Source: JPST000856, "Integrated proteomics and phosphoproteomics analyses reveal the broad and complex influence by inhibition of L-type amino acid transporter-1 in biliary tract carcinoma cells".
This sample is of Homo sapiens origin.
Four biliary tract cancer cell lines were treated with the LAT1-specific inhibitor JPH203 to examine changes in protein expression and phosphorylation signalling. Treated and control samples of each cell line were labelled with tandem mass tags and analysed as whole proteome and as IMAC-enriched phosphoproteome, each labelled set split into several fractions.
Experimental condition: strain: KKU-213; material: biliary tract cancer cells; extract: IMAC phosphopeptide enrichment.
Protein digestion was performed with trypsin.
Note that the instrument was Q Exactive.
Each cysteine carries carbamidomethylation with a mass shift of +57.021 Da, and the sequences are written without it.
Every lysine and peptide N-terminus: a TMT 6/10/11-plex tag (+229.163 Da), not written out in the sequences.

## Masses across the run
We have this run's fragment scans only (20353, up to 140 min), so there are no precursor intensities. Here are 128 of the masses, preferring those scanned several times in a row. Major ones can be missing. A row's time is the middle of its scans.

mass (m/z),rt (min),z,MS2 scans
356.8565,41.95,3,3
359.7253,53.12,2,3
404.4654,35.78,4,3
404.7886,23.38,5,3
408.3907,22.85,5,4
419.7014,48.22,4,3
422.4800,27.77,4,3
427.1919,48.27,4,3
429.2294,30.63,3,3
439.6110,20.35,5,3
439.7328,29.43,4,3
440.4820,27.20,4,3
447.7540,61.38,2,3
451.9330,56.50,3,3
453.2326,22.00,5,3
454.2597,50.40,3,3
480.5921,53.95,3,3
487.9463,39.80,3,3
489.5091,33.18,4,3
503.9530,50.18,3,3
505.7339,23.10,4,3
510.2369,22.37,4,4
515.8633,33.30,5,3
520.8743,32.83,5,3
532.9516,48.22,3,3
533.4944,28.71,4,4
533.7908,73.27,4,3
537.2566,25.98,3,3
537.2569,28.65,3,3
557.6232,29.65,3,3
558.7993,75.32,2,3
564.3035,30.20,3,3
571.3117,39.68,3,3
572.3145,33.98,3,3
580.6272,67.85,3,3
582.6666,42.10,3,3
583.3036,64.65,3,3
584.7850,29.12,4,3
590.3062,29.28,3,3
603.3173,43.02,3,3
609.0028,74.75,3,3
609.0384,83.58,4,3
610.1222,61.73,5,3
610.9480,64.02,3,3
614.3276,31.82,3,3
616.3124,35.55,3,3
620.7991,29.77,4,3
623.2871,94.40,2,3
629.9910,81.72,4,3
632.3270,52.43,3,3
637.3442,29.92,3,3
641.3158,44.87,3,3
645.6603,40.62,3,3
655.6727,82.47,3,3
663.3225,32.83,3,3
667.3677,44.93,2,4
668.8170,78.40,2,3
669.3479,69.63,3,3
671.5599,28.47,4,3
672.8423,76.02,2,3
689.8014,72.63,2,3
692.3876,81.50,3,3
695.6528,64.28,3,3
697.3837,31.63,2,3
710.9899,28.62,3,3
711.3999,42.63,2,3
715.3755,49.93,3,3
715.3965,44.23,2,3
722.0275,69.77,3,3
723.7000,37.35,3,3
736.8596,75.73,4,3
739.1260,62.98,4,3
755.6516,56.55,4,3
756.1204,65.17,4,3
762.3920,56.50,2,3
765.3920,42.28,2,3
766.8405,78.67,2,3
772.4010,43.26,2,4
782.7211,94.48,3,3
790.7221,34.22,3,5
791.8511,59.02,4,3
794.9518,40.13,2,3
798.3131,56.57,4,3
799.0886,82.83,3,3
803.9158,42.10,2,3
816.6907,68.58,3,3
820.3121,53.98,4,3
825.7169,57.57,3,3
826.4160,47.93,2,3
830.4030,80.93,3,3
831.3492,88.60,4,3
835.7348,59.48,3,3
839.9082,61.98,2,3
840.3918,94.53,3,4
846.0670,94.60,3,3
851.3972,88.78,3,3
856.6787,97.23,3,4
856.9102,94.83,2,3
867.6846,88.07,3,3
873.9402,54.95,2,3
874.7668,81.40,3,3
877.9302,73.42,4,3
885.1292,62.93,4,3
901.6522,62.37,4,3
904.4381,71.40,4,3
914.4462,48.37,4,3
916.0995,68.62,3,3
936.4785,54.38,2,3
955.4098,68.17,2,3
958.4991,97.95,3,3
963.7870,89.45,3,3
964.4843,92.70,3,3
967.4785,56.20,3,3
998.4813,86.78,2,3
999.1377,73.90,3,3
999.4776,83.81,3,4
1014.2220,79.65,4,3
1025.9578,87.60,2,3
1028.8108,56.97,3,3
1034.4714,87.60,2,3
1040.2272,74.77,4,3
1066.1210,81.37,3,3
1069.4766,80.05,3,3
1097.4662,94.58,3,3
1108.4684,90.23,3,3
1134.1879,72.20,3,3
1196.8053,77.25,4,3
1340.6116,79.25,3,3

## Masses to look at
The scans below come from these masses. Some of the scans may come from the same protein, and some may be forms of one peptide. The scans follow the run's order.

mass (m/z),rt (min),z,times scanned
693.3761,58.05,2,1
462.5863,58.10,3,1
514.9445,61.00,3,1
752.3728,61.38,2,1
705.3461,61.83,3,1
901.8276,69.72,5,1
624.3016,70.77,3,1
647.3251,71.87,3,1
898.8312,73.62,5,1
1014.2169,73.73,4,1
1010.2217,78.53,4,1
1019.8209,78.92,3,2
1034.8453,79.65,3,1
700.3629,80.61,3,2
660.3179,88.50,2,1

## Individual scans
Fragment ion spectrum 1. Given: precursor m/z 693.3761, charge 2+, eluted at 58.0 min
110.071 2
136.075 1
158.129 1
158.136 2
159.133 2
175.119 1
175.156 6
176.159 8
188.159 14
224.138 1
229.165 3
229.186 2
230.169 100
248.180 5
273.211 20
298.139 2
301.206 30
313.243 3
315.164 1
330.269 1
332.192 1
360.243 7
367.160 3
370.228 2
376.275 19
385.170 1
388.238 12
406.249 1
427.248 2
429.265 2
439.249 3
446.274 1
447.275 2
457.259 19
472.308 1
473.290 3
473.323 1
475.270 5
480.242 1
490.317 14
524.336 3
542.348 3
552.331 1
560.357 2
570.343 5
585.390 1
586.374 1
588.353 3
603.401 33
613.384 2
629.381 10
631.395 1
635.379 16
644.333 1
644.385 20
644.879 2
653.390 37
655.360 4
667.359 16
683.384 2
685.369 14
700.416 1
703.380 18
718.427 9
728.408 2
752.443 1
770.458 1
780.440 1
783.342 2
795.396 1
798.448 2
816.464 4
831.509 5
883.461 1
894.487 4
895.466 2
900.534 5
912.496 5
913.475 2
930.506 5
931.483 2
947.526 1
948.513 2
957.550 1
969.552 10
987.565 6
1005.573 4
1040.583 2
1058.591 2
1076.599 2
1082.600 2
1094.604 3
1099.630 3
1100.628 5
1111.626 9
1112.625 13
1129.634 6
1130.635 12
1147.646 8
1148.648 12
Interpretation: ASS[+79.9663]LDLNK, 0.99
Identified fragments: 230.17 [intact tag]; 273.21 [a1+]; 301.21 [b1+]; 360.24 [a2+]; 370.23 [b2-H2O+]; 376.28 [y1+]; 388.24 [b2+]; 457.26 [b3-H3PO4+]; 472.31 [y2-H2O+]; 473.29 [y2-NH3+]; 490.32 [y2+]; 570.34 [b4-H3PO4+]; 585.39 [y3-H2O+]; 586.37 [y3-NH3+]; 603.40 [y3+]; 644.39 [parent-H3PO4++]; 685.37 [b5-H3PO4+]; 700.42 [y4-H2O+]; 718.43 [y4+]; 783.34 [b5+]; 798.45 [b6-H3PO4+]; 831.51 [y5+]; 900.53 [y6-H3PO4+]; 912.50 [b7-H3PO4+]; 987.57 [y7-H3PO4+]

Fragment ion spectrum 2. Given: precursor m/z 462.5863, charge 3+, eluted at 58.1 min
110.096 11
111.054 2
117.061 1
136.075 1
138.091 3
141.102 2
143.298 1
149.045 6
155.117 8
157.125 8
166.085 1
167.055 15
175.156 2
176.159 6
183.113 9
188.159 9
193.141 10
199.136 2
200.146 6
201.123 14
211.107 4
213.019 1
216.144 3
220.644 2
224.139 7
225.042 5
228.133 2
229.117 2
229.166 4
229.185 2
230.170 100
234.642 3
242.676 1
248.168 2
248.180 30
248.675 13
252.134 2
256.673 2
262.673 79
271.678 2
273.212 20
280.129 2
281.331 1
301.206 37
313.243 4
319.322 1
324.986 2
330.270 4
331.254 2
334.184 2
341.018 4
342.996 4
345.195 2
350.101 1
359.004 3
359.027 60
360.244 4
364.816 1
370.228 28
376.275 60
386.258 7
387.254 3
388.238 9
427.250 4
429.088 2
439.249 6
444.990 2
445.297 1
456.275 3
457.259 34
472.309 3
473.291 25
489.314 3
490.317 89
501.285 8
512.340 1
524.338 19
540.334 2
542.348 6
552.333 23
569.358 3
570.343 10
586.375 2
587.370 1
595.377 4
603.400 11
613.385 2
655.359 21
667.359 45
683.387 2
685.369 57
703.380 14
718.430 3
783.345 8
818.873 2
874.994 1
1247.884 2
The same neutral mass as scan 1, in a different charge state and at about the same time. Recurring here: scan 1's b1+, b2+, b5+, y1+, y2+, y3+ and y4+.
Interpretation: ASS[+79.9663]LDLNK, 0.95
Identified fragments: 230.17 [intact tag]; 273.21 [a1+]; 301.21 [b1+]; 360.24 [a2+]; 370.23 [b2-H2O+]; 376.28 [y1+]; 388.24 [b2+]; 457.26 [b3-H3PO4+]; 472.31 [y2-H2O+]; 473.29 [y2-NH3+]; 490.32 [y2+]; 570.34 [b4-H3PO4+]; 586.38 [y3-NH3+]; 603.40 [y3+]; 685.37 [b5-H3PO4+]; 718.43 [y4+]; 783.35 [b5+]

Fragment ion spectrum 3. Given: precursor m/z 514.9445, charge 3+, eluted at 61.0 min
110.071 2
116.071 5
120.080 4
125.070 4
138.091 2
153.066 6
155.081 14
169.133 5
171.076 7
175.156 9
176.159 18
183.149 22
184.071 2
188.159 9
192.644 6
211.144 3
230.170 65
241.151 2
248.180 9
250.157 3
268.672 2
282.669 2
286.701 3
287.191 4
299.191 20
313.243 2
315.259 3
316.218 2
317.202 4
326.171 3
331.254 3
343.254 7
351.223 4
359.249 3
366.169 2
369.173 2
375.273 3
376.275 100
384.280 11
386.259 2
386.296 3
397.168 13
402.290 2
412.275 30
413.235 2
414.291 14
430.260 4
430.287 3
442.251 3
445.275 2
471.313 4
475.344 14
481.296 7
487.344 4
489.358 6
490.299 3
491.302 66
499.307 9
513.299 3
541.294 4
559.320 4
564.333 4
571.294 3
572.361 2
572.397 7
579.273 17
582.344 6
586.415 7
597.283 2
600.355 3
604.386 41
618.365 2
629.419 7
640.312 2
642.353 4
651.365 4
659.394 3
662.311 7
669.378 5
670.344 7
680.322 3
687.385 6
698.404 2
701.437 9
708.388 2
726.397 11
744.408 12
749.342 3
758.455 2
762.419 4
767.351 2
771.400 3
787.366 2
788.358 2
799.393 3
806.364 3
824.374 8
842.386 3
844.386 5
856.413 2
Interpretation: S[+79.9663]ISTSGPLDK, 0.90 or SIS[+79.9663]TSGPLDK, 0.10
The peaks do not settle the modification site.
Identified fragments (best match): 155.08 [internal GP]; 183.15 [internal PL-CO]; 211.14 [internal PL]; 230.17 [intact tag]; 326.17 [internal PLD]; 351.22 [y4++]; 359.25 [y1-NH3+]; 369.17 [a1+]; 376.28 [y1+]; 397.17 [b1+]; 412.28 [b2-H3PO4+]; 491.30 [y2+]; 499.31 [b3-H3PO4+]; 579.27 [b3-H2O+]; 597.28 [b3+]; 600.36 [b4-H3PO4+]; 604.39 [y3+]; 680.32 [b4-H2O+]; 687.39 [b5-H3PO4+]; 701.44 [y4+]; 744.41 [b6-H3PO4+]; 758.46 [y5+]; 767.35 [b5-H2O+]; 824.37 [b6-H2O+]; 842.39 [b6+]

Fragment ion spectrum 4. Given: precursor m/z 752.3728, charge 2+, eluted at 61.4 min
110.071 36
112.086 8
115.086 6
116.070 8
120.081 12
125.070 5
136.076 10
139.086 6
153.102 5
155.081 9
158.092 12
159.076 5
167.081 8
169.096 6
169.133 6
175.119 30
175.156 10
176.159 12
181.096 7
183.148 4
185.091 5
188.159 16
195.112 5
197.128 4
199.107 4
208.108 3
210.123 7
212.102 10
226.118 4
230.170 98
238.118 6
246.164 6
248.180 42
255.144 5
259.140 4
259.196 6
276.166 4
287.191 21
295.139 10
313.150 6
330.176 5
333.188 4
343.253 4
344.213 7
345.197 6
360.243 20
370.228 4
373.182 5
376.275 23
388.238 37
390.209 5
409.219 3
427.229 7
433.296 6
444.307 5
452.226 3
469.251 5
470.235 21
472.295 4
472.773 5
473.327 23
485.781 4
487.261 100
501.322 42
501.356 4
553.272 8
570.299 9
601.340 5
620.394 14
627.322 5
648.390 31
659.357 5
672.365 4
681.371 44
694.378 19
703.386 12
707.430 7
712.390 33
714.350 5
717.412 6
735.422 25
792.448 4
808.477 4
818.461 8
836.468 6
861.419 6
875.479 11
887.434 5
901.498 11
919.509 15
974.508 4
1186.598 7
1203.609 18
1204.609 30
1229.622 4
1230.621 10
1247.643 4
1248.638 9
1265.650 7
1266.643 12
Interpretation: GTLFSTT[+79.9663]PGGTR, 0.98
Identified fragments: 112.09 [immonium R-NH3]; 120.08 [immonium F]; 158.09 [y1-NH3+]; 175.12 [y1+]; 212.10 [internal PGG]; 230.17 [intact tag]; 259.14 [y2-NH3+]; 259.20 [a1+]; 276.17 [y2+]; 287.19 [b1+]; 313.15 [internal PGGT]; 333.19 [y3+]; 360.24 [a2+]; 370.23 [b2-H2O+]; 373.18 [y4-NH3+]; 388.24 [b2+]; 390.21 [y4+]; 469.25 [y5-H2O+]; 470.24 [y5-NH3+]; 473.33 [a3+]; 487.26 [y5+]; 501.32 [b3+]; 570.30 [y6-H3PO4+]; 620.39 [a4+]; 648.39 [b4+]; 703.39 [parent-H3PO4++]; 707.43 [a5+]; 717.41 [b5-H2O+]; 735.42 [b5+]; 808.48 [a6+]; 818.46 [b6-H2O+]; 836.47 [b6+]; 919.51 [b7-H3PO4+]

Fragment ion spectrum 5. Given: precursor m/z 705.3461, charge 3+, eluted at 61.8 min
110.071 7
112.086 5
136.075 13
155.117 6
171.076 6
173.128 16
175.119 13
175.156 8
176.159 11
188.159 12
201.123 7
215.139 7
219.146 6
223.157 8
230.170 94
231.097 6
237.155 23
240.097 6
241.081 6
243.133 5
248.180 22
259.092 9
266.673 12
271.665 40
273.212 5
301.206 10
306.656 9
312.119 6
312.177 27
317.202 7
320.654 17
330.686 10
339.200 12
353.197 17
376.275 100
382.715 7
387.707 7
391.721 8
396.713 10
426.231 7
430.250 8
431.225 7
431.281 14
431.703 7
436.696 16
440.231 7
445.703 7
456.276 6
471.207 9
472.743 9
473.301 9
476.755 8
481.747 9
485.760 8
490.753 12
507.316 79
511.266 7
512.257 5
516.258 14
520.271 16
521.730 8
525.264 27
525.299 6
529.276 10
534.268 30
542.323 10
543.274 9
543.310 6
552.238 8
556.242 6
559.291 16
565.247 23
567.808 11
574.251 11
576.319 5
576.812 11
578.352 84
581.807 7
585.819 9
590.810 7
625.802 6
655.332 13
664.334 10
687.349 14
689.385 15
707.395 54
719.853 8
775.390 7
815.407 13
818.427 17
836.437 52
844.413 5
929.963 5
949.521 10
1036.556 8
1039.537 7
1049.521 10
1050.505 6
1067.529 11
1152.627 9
Interpretation: SRS[+79.9663]YSSTSIEEAMK, 0.99
Identified fragments: 112.09 [immonium R-NH3]; 136.08 [immonium Y]; 173.13 [internal SI-CO]; 201.12 [internal SI]; 215.14 [internal IE-CO]; 230.17 [intact tag]; 231.10 [internal EE-CO]; 237.16 [b2++]; 241.08 [internal EE-H2O]; 243.13 [internal IE]; 259.09 [internal EE]; 271.67 [b3-H3PO4++]; 317.20 [b1+]; 320.65 [b3++]; 353.20 [b4-H3PO4++]; 376.28 [y1+]; 396.71 [b5-H3PO4++]; 436.70 [b5-H2O++]; 440.23 [b6-H3PO4++]; 445.70 [b5++]; 456.28 [b2-NH3+]; 473.30 [b2+]; 490.75 [b7-H3PO4++]; 507.32 [y2+]; 534.27 [b8-H3PO4++]; 542.32 [b3-H3PO4+]; 574.25 [b8-H2O++]; 578.35 [y3+]; 590.81 [b9-H3PO4++]; 655.33 [b10-H3PO4++]; 689.39 [y4-H2O+]; 707.40 [y4+]; 719.85 [b11-H3PO4++]; 818.43 [y5-H2O+]; 836.44 [y5+]; 949.52 [y6+]; 1036.56 [y7+]; 1067.53 [b8-H3PO4+]

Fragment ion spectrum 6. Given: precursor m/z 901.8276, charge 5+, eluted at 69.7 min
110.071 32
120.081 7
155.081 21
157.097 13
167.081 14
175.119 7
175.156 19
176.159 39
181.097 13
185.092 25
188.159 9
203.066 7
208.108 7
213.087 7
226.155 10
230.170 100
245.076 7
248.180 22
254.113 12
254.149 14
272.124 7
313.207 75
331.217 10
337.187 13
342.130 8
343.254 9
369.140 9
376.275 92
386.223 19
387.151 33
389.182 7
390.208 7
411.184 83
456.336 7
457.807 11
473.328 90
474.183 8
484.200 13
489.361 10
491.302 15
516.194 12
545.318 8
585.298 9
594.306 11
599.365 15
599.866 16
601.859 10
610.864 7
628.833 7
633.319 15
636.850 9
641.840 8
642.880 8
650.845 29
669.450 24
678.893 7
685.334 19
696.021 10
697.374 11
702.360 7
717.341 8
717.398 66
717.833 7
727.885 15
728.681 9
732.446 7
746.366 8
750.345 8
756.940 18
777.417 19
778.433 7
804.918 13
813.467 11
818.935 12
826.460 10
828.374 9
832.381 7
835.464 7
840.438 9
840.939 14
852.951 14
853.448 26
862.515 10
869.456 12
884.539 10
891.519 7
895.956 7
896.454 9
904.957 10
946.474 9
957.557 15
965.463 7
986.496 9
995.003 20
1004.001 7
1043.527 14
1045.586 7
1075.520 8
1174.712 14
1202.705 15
Interpretation: T[+79.9663]PPRDLPTIPGVTSPSSDEPPM[+15.9949]EASQSHLRNS[+79.9663]PEDK as its M+1 isotope, 0.75 or T[+79.9663]PPRDLPTIPGVTSPSSDEPPM[+15.9949]EASQS[+79.9663]HLRNSPEDK as its M+1 isotope, 0.15 or another sequence or form, 0.10
The peaks do not settle the modification site.
Identified fragments (best match): 110.07 [immonium H]; 230.17 [intact tag]; 254.11 [internal SPS-H2O]; 254.15 [internal PGV]; 272.12 [internal SPS]; 342.13 [internal DEP]; 376.28 [y1+]; 387.15 [internal PSSD]; 411.18 [b1+]; 491.30 [y2+]; 516.19 [internal PSSDE]; 545.32 [b8-H3PO4++]; 585.30 [b8-H2O++]; 594.31 [b8++]; 601.86 [b9-H3PO4++]; 641.84 [b9-H2O++]; 650.85 [b9++]; 678.89 [b11-H3PO4++]; 697.37 [y10-H3PO4++]; 717.40 [y4+]; 727.89 [b11++]; 746.37 [y10++]; 777.42 [b12++]; 778.43 [b5-H3PO4+]; 804.92 [y12-H3PO4++]; 818.94 [b13-H2O++]; 840.44 [y13-H3PO4++]; 840.94 [y13-H3PO4++ iso1]; 891.52 [b6-H3PO4+]; 904.96 [y14-H3PO4++]; 1075.52 [y17-H3PO4++]; 1202.71 [b9-H3PO4+]

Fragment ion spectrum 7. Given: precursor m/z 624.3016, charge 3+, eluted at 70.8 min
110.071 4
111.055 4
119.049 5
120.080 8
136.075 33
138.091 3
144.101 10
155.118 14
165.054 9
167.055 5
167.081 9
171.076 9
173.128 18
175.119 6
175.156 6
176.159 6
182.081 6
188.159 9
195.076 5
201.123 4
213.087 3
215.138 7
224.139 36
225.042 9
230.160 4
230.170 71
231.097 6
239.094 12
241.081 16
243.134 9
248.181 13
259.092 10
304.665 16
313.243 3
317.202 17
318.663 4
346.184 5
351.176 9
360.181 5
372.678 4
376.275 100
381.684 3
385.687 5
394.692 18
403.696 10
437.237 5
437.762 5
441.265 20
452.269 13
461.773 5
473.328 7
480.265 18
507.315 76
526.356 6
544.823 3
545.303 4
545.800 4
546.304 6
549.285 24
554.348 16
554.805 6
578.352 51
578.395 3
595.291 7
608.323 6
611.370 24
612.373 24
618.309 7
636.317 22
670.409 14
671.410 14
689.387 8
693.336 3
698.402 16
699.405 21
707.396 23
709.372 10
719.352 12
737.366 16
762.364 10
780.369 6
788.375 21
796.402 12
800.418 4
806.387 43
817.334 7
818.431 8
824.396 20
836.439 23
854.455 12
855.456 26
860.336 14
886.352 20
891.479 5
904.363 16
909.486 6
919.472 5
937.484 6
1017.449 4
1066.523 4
Compared with scan 5, this peptide measures about 243.13 Da lighter. The peaks in common include that scan's b1+, y1+, y2+, y3+, y4+ and y5+.
Interpretation: SYS[+79.9663]STSIEEAMK, 0.85 or SYSS[+79.9663]TSIEEAMK, 0.15
The peaks do not settle the modification site.
Identified fragments (best match): 136.08 [immonium Y]; 230.17 [intact tag]; 317.20 [b1+]; 376.28 [y1+]; 452.27 [a2+]; 480.27 [b2+]; 507.32 [y2+]; 549.29 [b3-H3PO4+]; 578.35 [y3+]; 636.32 [b4-H3PO4+]; 689.39 [y4-H2O+]; 707.40 [y4+]; 737.37 [b5-H3PO4+]; 817.33 [b5-H2O+]; 818.43 [y5-H2O+]; 824.40 [b6-H3PO4+]; 836.44 [y5+]; 904.36 [b6-H2O+]; 937.48 [b7-H3PO4+]; 1017.45 [b7-H2O+]; 1066.52 [b8-H3PO4+]

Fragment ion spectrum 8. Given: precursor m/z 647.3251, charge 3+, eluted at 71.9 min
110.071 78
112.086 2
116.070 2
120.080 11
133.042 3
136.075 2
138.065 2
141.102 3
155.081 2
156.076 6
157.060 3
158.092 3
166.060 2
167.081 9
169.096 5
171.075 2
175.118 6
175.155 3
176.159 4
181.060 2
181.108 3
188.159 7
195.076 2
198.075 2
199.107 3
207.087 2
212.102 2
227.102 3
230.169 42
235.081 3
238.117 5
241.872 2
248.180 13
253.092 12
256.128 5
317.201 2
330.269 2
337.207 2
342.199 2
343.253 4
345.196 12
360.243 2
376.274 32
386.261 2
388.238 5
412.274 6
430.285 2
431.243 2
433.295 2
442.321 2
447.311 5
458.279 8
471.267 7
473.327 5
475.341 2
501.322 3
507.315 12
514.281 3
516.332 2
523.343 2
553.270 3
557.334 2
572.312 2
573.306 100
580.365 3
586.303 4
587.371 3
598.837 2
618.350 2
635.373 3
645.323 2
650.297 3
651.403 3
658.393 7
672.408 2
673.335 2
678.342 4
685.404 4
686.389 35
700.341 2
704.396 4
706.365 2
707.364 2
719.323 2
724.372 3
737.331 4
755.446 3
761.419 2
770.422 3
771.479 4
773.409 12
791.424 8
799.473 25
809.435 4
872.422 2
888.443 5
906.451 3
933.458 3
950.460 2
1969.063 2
Interpretation: DLDILHN[+0.9840]S[+79.9663]SQMK, 0.80 or DLDILHNSS[+79.9663]QMK as its M+1 isotope, 0.05 or another sequence or form, 0.15
Identified fragments (best match): 110.07 [immonium H]; 230.17 [intact tag]; 253.09 [internal HN[+0.9840]]; 317.20 [a1+]; 342.20 [internal LDI]; 345.20 [b1+]; 376.27 [y1+]; 430.29 [a2+]; 458.28 [b2+]; 507.32 [y2+]; 573.31 [b3+]; 618.35 [y3-NH3+]; 635.37 [y3+]; 658.39 [a4+]; 686.39 [b4+]; 704.40 [y4-H2O+]; 771.48 [a5+]; 791.42 [y5-H3PO4+]; 799.47 [b5+]; 906.45 [y6-H3PO4+]

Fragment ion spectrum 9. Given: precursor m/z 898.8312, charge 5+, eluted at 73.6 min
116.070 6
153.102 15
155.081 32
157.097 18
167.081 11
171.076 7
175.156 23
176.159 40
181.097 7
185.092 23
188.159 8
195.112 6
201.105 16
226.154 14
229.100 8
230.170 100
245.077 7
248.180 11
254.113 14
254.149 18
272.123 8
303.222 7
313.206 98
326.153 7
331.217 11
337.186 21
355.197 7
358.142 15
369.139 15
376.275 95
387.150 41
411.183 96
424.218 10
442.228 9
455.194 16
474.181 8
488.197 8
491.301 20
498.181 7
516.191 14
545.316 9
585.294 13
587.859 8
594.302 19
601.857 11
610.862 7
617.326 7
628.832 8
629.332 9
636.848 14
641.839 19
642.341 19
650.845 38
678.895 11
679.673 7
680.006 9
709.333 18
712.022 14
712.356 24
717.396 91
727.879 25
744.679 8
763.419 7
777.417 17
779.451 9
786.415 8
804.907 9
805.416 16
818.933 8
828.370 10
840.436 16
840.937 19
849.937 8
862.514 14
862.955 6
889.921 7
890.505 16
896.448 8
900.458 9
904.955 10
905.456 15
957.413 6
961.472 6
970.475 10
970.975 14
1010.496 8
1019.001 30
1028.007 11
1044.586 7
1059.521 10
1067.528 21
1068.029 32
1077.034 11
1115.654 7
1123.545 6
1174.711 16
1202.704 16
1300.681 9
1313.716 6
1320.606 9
Interpretation: T[+79.9663]PPRDLPTIPGVTSPSSDEPPMEASQSHLRNS[+79.9663]PEDK as its M+2 isotope, 0.80 or another sequence or form, 0.20
Identified fragments: 230.17 [intact tag]; 254.11 [internal SPS-H2O]; 254.15 [internal PGV]; 272.12 [internal SPS]; 326.15 [internal PPM]; 355.20 [internal PGVT]; 358.14 [internal PME]; 376.28 [y1+]; 387.15 [internal PSSD]; 411.18 [b1+]; 442.23 [internal PGVTS]; 455.19 [internal EPPM]; 491.30 [y2+]; 516.19 [internal PSSDE]; 545.32 [b8-H3PO4++]; 585.29 [b8-H2O++]; 594.30 [b8++]; 601.86 [b9-H3PO4++]; 641.84 [b9-H2O++]; 642.34 [b9-H2O++ iso1]; 650.85 [b9++]; 678.90 [b11-H3PO4++]; 717.40 [y4+]; 727.88 [b11++]; 744.68 [y17+++]; 777.42 [b12++]; 786.42 [y5-H3PO4+]; 818.93 [b13-H2O++]; 840.44 [y13-H3PO4++]; 840.94 [y13-H3PO4++ iso1]; 900.46 [y6-H3PO4+]; 904.96 [y14-H3PO4++]; 905.46 [y14-H3PO4++ iso1]; 970.48 [y15-H3PO4++]; 970.98 [y15-H3PO4++ iso1]; 1019.00 [y16-H3PO4++]; 1067.53 [y17-H3PO4++]; 1068.03 [y17-H3PO4++ iso1]; 1202.70 [b9-H3PO4+]; 1300.68 [b9+]

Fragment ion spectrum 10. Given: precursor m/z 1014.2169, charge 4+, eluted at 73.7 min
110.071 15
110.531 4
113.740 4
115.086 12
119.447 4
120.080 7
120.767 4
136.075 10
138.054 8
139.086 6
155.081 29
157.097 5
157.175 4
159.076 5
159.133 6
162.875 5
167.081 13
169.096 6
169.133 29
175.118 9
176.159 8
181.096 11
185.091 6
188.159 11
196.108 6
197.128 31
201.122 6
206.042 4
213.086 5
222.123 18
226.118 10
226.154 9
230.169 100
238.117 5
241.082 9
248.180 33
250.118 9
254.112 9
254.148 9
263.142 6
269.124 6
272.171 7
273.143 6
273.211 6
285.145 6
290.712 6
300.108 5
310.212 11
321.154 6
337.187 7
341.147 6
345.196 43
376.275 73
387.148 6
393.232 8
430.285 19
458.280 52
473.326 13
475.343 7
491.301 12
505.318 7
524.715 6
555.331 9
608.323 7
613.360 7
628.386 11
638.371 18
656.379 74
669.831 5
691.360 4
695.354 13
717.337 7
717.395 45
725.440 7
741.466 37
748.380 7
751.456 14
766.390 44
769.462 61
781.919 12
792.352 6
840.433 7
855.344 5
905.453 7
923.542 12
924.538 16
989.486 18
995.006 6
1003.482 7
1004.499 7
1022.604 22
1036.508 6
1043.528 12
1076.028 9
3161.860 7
Interpretation: DLPTIPGVTS[+79.9663]PSSDEPPM[+15.9949]EASQSHLRNS[+79.9663]PEDK as its M+1 isotope, 0.25 or DLPTIPGVTS[+79.9663]PSSDEPPM[+15.9949]EAS[+79.9663]QSHLRNSPEDK as its M+1 isotope, 0.15 or DLPTIPGVTS[+79.9663]PSSDEPPM[+15.9949]EASQS[+79.9663]HLRNSPEDK as its M+1 isotope, 0.15 or another sequence or form, 0.45
The peaks do not settle the modification site.
Identified fragments (best match): 110.07 [immonium H]; 230.17 [intact tag]; 254.15 [internal PGV]; 345.20 [b1+]; 376.28 [y1+]; 387.15 [internal PSSD]; 430.29 [a2+]; 458.28 [b2+]; 491.30 [y2+]; 555.33 [b3+]; 628.39 [a4+]; 638.37 [b4-H2O+]; 656.38 [b4+]; 717.40 [y4+]; 741.47 [a5+]; 751.46 [b5-H2O+]; 769.46 [b5+]; 840.43 [y13-H3PO4++]; 923.54 [b7+]; 924.54 [b7+ iso1]; 1022.60 [b8+]

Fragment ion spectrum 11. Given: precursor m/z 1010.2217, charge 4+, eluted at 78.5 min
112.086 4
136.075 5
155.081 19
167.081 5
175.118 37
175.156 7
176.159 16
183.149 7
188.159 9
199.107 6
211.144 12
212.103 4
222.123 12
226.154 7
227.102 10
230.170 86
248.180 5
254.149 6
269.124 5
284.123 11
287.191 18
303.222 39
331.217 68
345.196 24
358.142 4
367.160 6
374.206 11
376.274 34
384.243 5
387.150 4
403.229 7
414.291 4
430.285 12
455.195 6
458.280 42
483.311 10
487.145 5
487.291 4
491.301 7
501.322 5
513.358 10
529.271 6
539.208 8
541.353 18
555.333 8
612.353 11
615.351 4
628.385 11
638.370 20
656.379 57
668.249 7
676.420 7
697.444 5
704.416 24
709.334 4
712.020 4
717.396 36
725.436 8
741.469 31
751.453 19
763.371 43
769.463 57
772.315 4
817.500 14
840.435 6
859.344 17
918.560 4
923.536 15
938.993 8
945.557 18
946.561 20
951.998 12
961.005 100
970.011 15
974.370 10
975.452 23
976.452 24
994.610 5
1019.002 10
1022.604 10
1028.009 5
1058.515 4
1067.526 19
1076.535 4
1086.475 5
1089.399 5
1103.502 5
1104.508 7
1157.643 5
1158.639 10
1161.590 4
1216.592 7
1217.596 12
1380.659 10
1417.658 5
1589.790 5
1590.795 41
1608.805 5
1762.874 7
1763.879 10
Interpretation: DLPTIPGVTS[+79.9663]PSSDEPPMEASQSHLRNS[+79.9663]PEDK as its M+1 isotope, 0.40 or DLPTIPGVTS[+79.9663]PSSDEPPMEASQS[+79.9663]HLRNSPEDK as its M+1 isotope, 0.10 or DLPTIPGVTS[+79.9663]PSSDEPPMEAS[+79.9663]QSHLRNSPEDK as its M+1 isotope, 0.10 or DLPTIPGVT[+79.9663]SPSSDEPPMEASQSHLRNS[+79.9663]PEDK as its M+1 isotope, 0.05 or another sequence or form, 0.35
The peaks do not settle the modification site.
Identified fragments (best match): 112.09 [immonium R-NH3]; 230.17 [intact tag]; 254.15 [internal PGV]; 345.20 [b1+]; 358.14 [internal PME]; 376.27 [y1+]; 387.15 [internal PSSD]; 430.29 [a2+]; 455.20 [internal EPPM]; 458.28 [b2+]; 491.30 [y2+]; 555.33 [b3+]; 628.39 [a4+]; 638.37 [b4-H2O+]; 656.38 [b4+]; 717.40 [y4+]; 741.47 [a5+]; 751.45 [b5-H2O+]; 769.46 [b5+]; 840.44 [y13-H3PO4++]; 923.54 [b7+]; 994.61 [a8+]; 1019.00 [y16-H3PO4++]; 1022.60 [b8+]; 1067.53 [y17-H3PO4++]

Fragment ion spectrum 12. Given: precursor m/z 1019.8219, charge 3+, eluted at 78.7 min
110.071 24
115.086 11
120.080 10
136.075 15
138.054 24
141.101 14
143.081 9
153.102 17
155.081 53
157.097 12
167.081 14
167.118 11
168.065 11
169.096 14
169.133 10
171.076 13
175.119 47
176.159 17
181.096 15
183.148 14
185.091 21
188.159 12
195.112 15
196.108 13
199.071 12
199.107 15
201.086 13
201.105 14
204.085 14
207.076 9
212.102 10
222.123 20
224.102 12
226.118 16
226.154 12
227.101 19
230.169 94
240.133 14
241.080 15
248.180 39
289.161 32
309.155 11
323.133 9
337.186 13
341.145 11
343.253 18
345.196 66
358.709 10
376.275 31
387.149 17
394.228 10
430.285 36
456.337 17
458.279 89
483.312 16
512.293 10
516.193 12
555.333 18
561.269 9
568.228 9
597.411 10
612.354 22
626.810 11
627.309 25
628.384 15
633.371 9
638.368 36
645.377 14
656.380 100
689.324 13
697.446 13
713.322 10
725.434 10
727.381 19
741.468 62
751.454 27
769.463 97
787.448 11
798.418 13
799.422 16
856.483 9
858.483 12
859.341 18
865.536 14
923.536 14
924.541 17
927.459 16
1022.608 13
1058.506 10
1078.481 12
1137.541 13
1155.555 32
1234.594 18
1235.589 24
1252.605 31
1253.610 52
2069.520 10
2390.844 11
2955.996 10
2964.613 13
Interpretation: DLPTIPGVTS[+79.9663]PSSDEPPMEASQSHLR, 0.60 or DLPTIPGVT[+79.9663]SPSSDEPPMEASQSHLR, 0.15 or DLPTIPGVTSPSS[+79.9663]DEPPMEASQSHLR, 0.10 or DLPTIPGVTSPS[+79.9663]SDEPPMEASQSHLR, 0.10
The peaks do not settle the modification site.
Identified fragments (best match): 110.07 [immonium H]; 175.12 [y1+]; 230.17 [intact tag]; 345.20 [b1+]; 387.15 [internal PSSD]; 430.29 [a2+]; 458.28 [b2+]; 512.29 [y4+]; 516.19 [internal PSSDE]; 555.33 [b3+]; 626.81 [y11++]; 628.38 [a4+]; 638.37 [b4-H2O+]; 656.38 [b4+]; 727.38 [y6+]; 741.47 [a5+]; 751.45 [b5-H2O+]; 769.46 [b5+]; 798.42 [y7+]; 923.54 [b7+]; 924.54 [b7+ iso1]; 927.46 [y8+]; 1022.61 [b8+]; 1058.51 [y9+]; 1137.54 [y10-H2O+]; 1155.56 [y10+]; 1234.59 [y11-H2O+]; 1235.59 [y11-NH3+]; 1252.61 [y11+]

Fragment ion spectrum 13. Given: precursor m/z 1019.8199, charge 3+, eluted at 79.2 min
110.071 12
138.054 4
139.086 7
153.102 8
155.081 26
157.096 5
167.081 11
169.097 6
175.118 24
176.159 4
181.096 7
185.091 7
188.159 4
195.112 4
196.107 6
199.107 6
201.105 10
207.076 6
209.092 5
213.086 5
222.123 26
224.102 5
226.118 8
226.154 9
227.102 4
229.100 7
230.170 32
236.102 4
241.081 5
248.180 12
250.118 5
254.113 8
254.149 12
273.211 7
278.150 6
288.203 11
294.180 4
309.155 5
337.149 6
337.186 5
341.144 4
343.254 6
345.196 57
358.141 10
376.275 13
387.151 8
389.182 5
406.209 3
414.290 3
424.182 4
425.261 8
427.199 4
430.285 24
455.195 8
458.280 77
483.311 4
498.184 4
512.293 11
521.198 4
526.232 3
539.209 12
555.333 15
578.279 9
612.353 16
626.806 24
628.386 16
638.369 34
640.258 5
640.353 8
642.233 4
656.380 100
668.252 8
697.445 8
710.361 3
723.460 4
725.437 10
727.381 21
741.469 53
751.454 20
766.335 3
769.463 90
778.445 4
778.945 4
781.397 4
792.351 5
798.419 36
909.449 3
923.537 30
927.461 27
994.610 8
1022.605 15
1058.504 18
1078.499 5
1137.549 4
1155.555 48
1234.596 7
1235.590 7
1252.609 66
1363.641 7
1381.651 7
Interpretation: DLPTIPGVTS[+79.9663]PSSDEPPMEASQSHLR, 0.60 or DLPTIPGVT[+79.9663]SPSSDEPPMEASQSHLR, 0.20 or DLPTIPGVTSPS[+79.9663]SDEPPMEASQSHLR, 0.15
The peaks do not settle the modification site.
Identified fragments (best match): 110.07 [immonium H]; 155.08 [internal PG]; 157.10 [internal GV]; 167.08 [internal PS-H2O]; 175.12 [y1+]; 181.10 [internal PT-H2O]; 185.09 [internal PS]; 195.11 [internal PP]; 199.11 [internal PT]; 201.11 [internal PM-CO]; 209.09 [internal EP-H2O]; 227.10 [internal EP]; 229.10 [internal PM]; 230.17 [intact tag]; 254.15 [internal PGV]; 288.20 [y2+]; 345.20 [b1+]; 358.14 [internal PME]; 387.15 [internal PSSD]; 425.26 [y3+]; 430.29 [a2+]; 455.20 [internal EPPM]; 458.28 [b2+]; 512.29 [y4+]; 526.23 [internal PPMEA]; 555.33 [b3+]; 578.28 [y10++]; 626.81 [y11++]; 628.39 [a4+]; 638.37 [b4-H2O+]; 640.35 [y5+]; 656.38 [b4+]; 710.36 [y6-NH3+]; 727.38 [y6+]; 741.47 [a5+]; 751.45 [b5-H2O+]; 769.46 [b5+]; 781.40 [y7-NH3+]; 792.35 [y14++]; 798.42 [y7+]; 909.45 [y8-H2O+]; 923.54 [b7+]; 927.46 [y8+]; 994.61 [a8+]; 1022.61 [b8+]; 1058.50 [y9+]; 1137.55 [y10-H2O+]; 1155.56 [y10+]; 1234.60 [y11-H2O+]; 1235.59 [y11-NH3+]; 1252.61 [y11+]; 1363.64 [y12-H2O+]; 1381.65 [y12+]

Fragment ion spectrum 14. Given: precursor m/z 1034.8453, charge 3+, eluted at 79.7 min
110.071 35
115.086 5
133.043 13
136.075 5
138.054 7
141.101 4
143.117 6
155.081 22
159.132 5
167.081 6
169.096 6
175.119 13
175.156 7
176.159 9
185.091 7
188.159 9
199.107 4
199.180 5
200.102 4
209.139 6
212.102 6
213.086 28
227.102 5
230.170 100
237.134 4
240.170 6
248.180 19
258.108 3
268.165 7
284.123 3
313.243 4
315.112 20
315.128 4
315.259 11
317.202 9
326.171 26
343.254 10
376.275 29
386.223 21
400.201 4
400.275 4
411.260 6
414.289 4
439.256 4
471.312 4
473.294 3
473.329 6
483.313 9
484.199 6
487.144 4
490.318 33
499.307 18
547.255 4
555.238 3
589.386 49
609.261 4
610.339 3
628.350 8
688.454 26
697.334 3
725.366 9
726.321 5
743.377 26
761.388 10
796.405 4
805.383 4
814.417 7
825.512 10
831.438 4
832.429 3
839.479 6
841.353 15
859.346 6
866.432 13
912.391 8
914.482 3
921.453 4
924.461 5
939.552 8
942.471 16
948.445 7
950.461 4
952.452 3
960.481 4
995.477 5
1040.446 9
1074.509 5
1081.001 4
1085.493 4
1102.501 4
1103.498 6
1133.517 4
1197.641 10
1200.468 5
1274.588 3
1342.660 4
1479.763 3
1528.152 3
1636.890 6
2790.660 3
Interpretation: SS[+79.9663]IEDAQCPGLPDLIEENHVVNK, 0.98
Identified fragments: 110.07 [immonium H]; 133.04 [immonium C(cam)]; 230.17 [intact tag]; 268.17 [internal PGL]; 315.11 [internal CPG]; 315.13 [internal DAQ]; 317.20 [b1+]; 326.17 [internal LPD]; 376.28 [y1+]; 386.22 [b2-H3PO4+]; 439.26 [internal LPDL]; 473.29 [y2-NH3+]; 484.20 [b2+]; 490.32 [y2+]; 499.31 [b3-H3PO4+]; 589.39 [y3+]; 628.35 [b4-H3PO4+]; 688.45 [y4+]; 697.33 [internal PDLIEE]; 726.32 [b4+]; 743.38 [b5-H3PO4+]; 814.42 [b6-H3PO4+]; 825.51 [y5+]; 841.35 [b5+]; 912.39 [b6+]; 939.55 [y6+]; 942.47 [b7-H3PO4+]; 1040.45 [b7+]; 1102.50 [b8-H3PO4+]; 1197.64 [y8+]; 1200.47 [b8+]

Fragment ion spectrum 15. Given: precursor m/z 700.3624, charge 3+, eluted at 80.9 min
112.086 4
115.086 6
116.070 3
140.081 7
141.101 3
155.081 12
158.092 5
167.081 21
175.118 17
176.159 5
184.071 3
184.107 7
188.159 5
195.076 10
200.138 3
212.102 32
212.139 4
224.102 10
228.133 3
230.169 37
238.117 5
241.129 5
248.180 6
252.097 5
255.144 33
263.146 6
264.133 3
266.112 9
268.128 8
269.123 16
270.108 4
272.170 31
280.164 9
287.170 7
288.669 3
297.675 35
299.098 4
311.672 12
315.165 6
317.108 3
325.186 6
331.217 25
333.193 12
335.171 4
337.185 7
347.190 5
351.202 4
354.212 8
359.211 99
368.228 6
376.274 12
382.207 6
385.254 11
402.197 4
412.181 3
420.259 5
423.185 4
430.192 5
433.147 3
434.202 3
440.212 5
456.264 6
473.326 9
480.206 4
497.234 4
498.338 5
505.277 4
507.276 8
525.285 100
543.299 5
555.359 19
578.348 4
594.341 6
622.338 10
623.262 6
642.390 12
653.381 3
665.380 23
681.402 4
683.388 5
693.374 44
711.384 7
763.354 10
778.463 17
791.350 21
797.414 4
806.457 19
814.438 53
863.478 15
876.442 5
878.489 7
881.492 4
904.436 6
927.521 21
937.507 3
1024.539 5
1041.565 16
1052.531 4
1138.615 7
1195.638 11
Interpretation: EPS[+79.9663]PALGPNLDGSGLLPR, 0.99
Identified fragments: 112.09 [immonium R-NH3]; 155.08 [internal GP]; 158.09 [y1-NH3+]; 175.12 [y1+]; 184.11 [internal PN-CO]; 200.14 [internal NL-CO]; 212.10 [internal PN]; 228.13 [internal NL]; 230.17 [intact tag]; 255.14 [y2-NH3+]; 269.12 [internal GPN]; 272.17 [y2+]; 315.17 [internal GSGL]; 317.11 [internal DGSG]; 325.19 [internal PNL]; 331.22 [a1+]; 359.21 [b1+]; 368.23 [y3-NH3+]; 382.21 [internal LGPN]; 385.25 [y3+]; 433.15 [internal PS[+79.9663]PA]; 440.21 [internal PNLD]; 456.26 [b2+]; 497.23 [internal PNLDG]; 498.34 [y4+]; 525.29 [b3-H3PO4+]; 555.36 [y5+]; 622.34 [b4-H3PO4+]; 623.26 [b3+]; 642.39 [y6+]; 681.40 [y7-H2O+]; 693.37 [b5-H3PO4+]; 763.35 [a5+]; 791.35 [b5+]; 797.41 [y8-NH3+]; 806.46 [b6-H3PO4+]; 814.44 [y8+]; 863.48 [b7-H3PO4+]; 876.44 [a6+]; 904.44 [b6+]; 927.52 [y9+]; 1024.54 [y10-NH3+]; 1041.57 [y10+]; 1138.62 [y11+]; 1195.64 [y12+]

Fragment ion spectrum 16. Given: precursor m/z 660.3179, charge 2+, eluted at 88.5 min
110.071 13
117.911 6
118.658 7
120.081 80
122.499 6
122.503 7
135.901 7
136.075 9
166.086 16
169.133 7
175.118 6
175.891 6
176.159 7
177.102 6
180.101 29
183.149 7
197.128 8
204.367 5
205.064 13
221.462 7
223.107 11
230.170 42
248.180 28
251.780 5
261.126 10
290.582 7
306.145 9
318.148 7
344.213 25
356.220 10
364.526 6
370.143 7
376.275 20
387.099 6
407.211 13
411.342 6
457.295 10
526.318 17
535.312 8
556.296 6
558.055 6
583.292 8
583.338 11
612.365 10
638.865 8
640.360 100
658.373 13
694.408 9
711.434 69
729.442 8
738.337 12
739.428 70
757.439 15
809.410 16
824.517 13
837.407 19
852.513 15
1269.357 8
Interpretation: NLS[+79.9663]GGVLM[+15.9949]GF, 0.99
Identified fragments: 120.08 [immonium F]; 166.09 [y1+]; 205.06 [internal M[+15.9949]G]; 223.11 [y2+]; 230.17 [intact tag]; 261.13 [internal LM[+15.9949]]; 306.15 [y3-CH4SO+]; 318.15 [internal LM[+15.9949]G]; 344.21 [b1+]; 370.14 [y3+]; 457.30 [b2+]; 526.32 [b3-H3PO4+]; 583.34 [b4-H3PO4+]; 640.36 [b5-H3PO4+]; 738.34 [b5+]; 739.43 [b6-H3PO4+]; 809.41 [a6+]; 837.41 [b6+]; 852.51 [b7-H3PO4+]

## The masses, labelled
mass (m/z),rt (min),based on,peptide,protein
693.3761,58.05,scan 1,ASS[+79.9663]LDLNK,REPS2
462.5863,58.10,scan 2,ASS[+79.9663]LDLNK,REPS2
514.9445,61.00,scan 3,S[+79.9663]ISTSGPLDK (site uncertain),DENND4A
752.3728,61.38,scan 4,GTLFSTT[+79.9663]PGGTR,EIF4EBP1 (or a close relative)
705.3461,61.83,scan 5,SRS[+79.9663]YSSTSIEEAMK,REPS2
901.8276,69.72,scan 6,T[+79.9663]PPRDLPTIPGVTSPSSDEPPM[+15.9949]EASQSHLRNS[+79.9663]PEDK as its M+1 isotope (site uncertain),EIF4EBP1
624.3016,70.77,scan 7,SYS[+79.9663]STSIEEAMK (site uncertain),REPS2
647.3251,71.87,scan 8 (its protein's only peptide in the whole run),DLDILHN[+0.9840]S[+79.9663]SQMK (modification uncertain),CENPQ (rests on one peptide)
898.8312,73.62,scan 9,T[+79.9663]PPRDLPTIPGVTSPSSDEPPMEASQSHLRNS[+79.9663]PEDK as its M+2 isotope (uncertain),"EIF4EBP1, if the peptide is right"
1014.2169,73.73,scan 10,DLPTIPGVTS[+79.9663]PSSDEPPM[+15.9949]EASQSHLRNS[+79.9663]PEDK as its M+1 isotope (only a guess),"EIF4EBP1, if the peptide is right"
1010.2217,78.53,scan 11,DLPTIPGVTS[+79.9663]PSSDEPPMEASQSHLRNS[+79.9663]PEDK as its M+1 isotope (only a guess),"EIF4EBP1, if the peptide is right"
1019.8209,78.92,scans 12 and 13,DLPTIPGVTS[+79.9663]PSSDEPPMEASQSHLR (site uncertain),EIF4EBP1
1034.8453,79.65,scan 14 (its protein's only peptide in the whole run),SS[+79.9663]IEDAQCPGLPDLIEENHVVNK,DLGAP5 (rests on one peptide)
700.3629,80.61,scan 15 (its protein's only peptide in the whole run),EPS[+79.9663]PALGPNLDGSGLLPR,TRIM56 (rests on one peptide)
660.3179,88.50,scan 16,NLS[+79.9663]GGVLM[+15.9949]GF,DENND4A

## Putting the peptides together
- Scans 1, 2, 5 and 7: 3 peptides of RalBP1-associated Eps domain-containing protein 2 (REPS2, Q8NFH8). These scans cover residues 459-472 and 491-498 of its 660 residues.
- Scans 3 and 16: 2 peptides of C-myc promoter-binding protein (DENND4A, Q7Z401). These scans cover residues 1033-1042 and 1587-1596 of its 1863 residues.
- Scans 4, 6, 12 and 13: 3 peptides of Eukaryotic translation initiation factor 4E-binding protein 1 (EIF4EBP1, Q13541). These scans cover residues 40-51 and 70-105 of its 118 residues. 1 of the peptides could also come from a close relative. Scans 9, 10 and 11 may belong here too.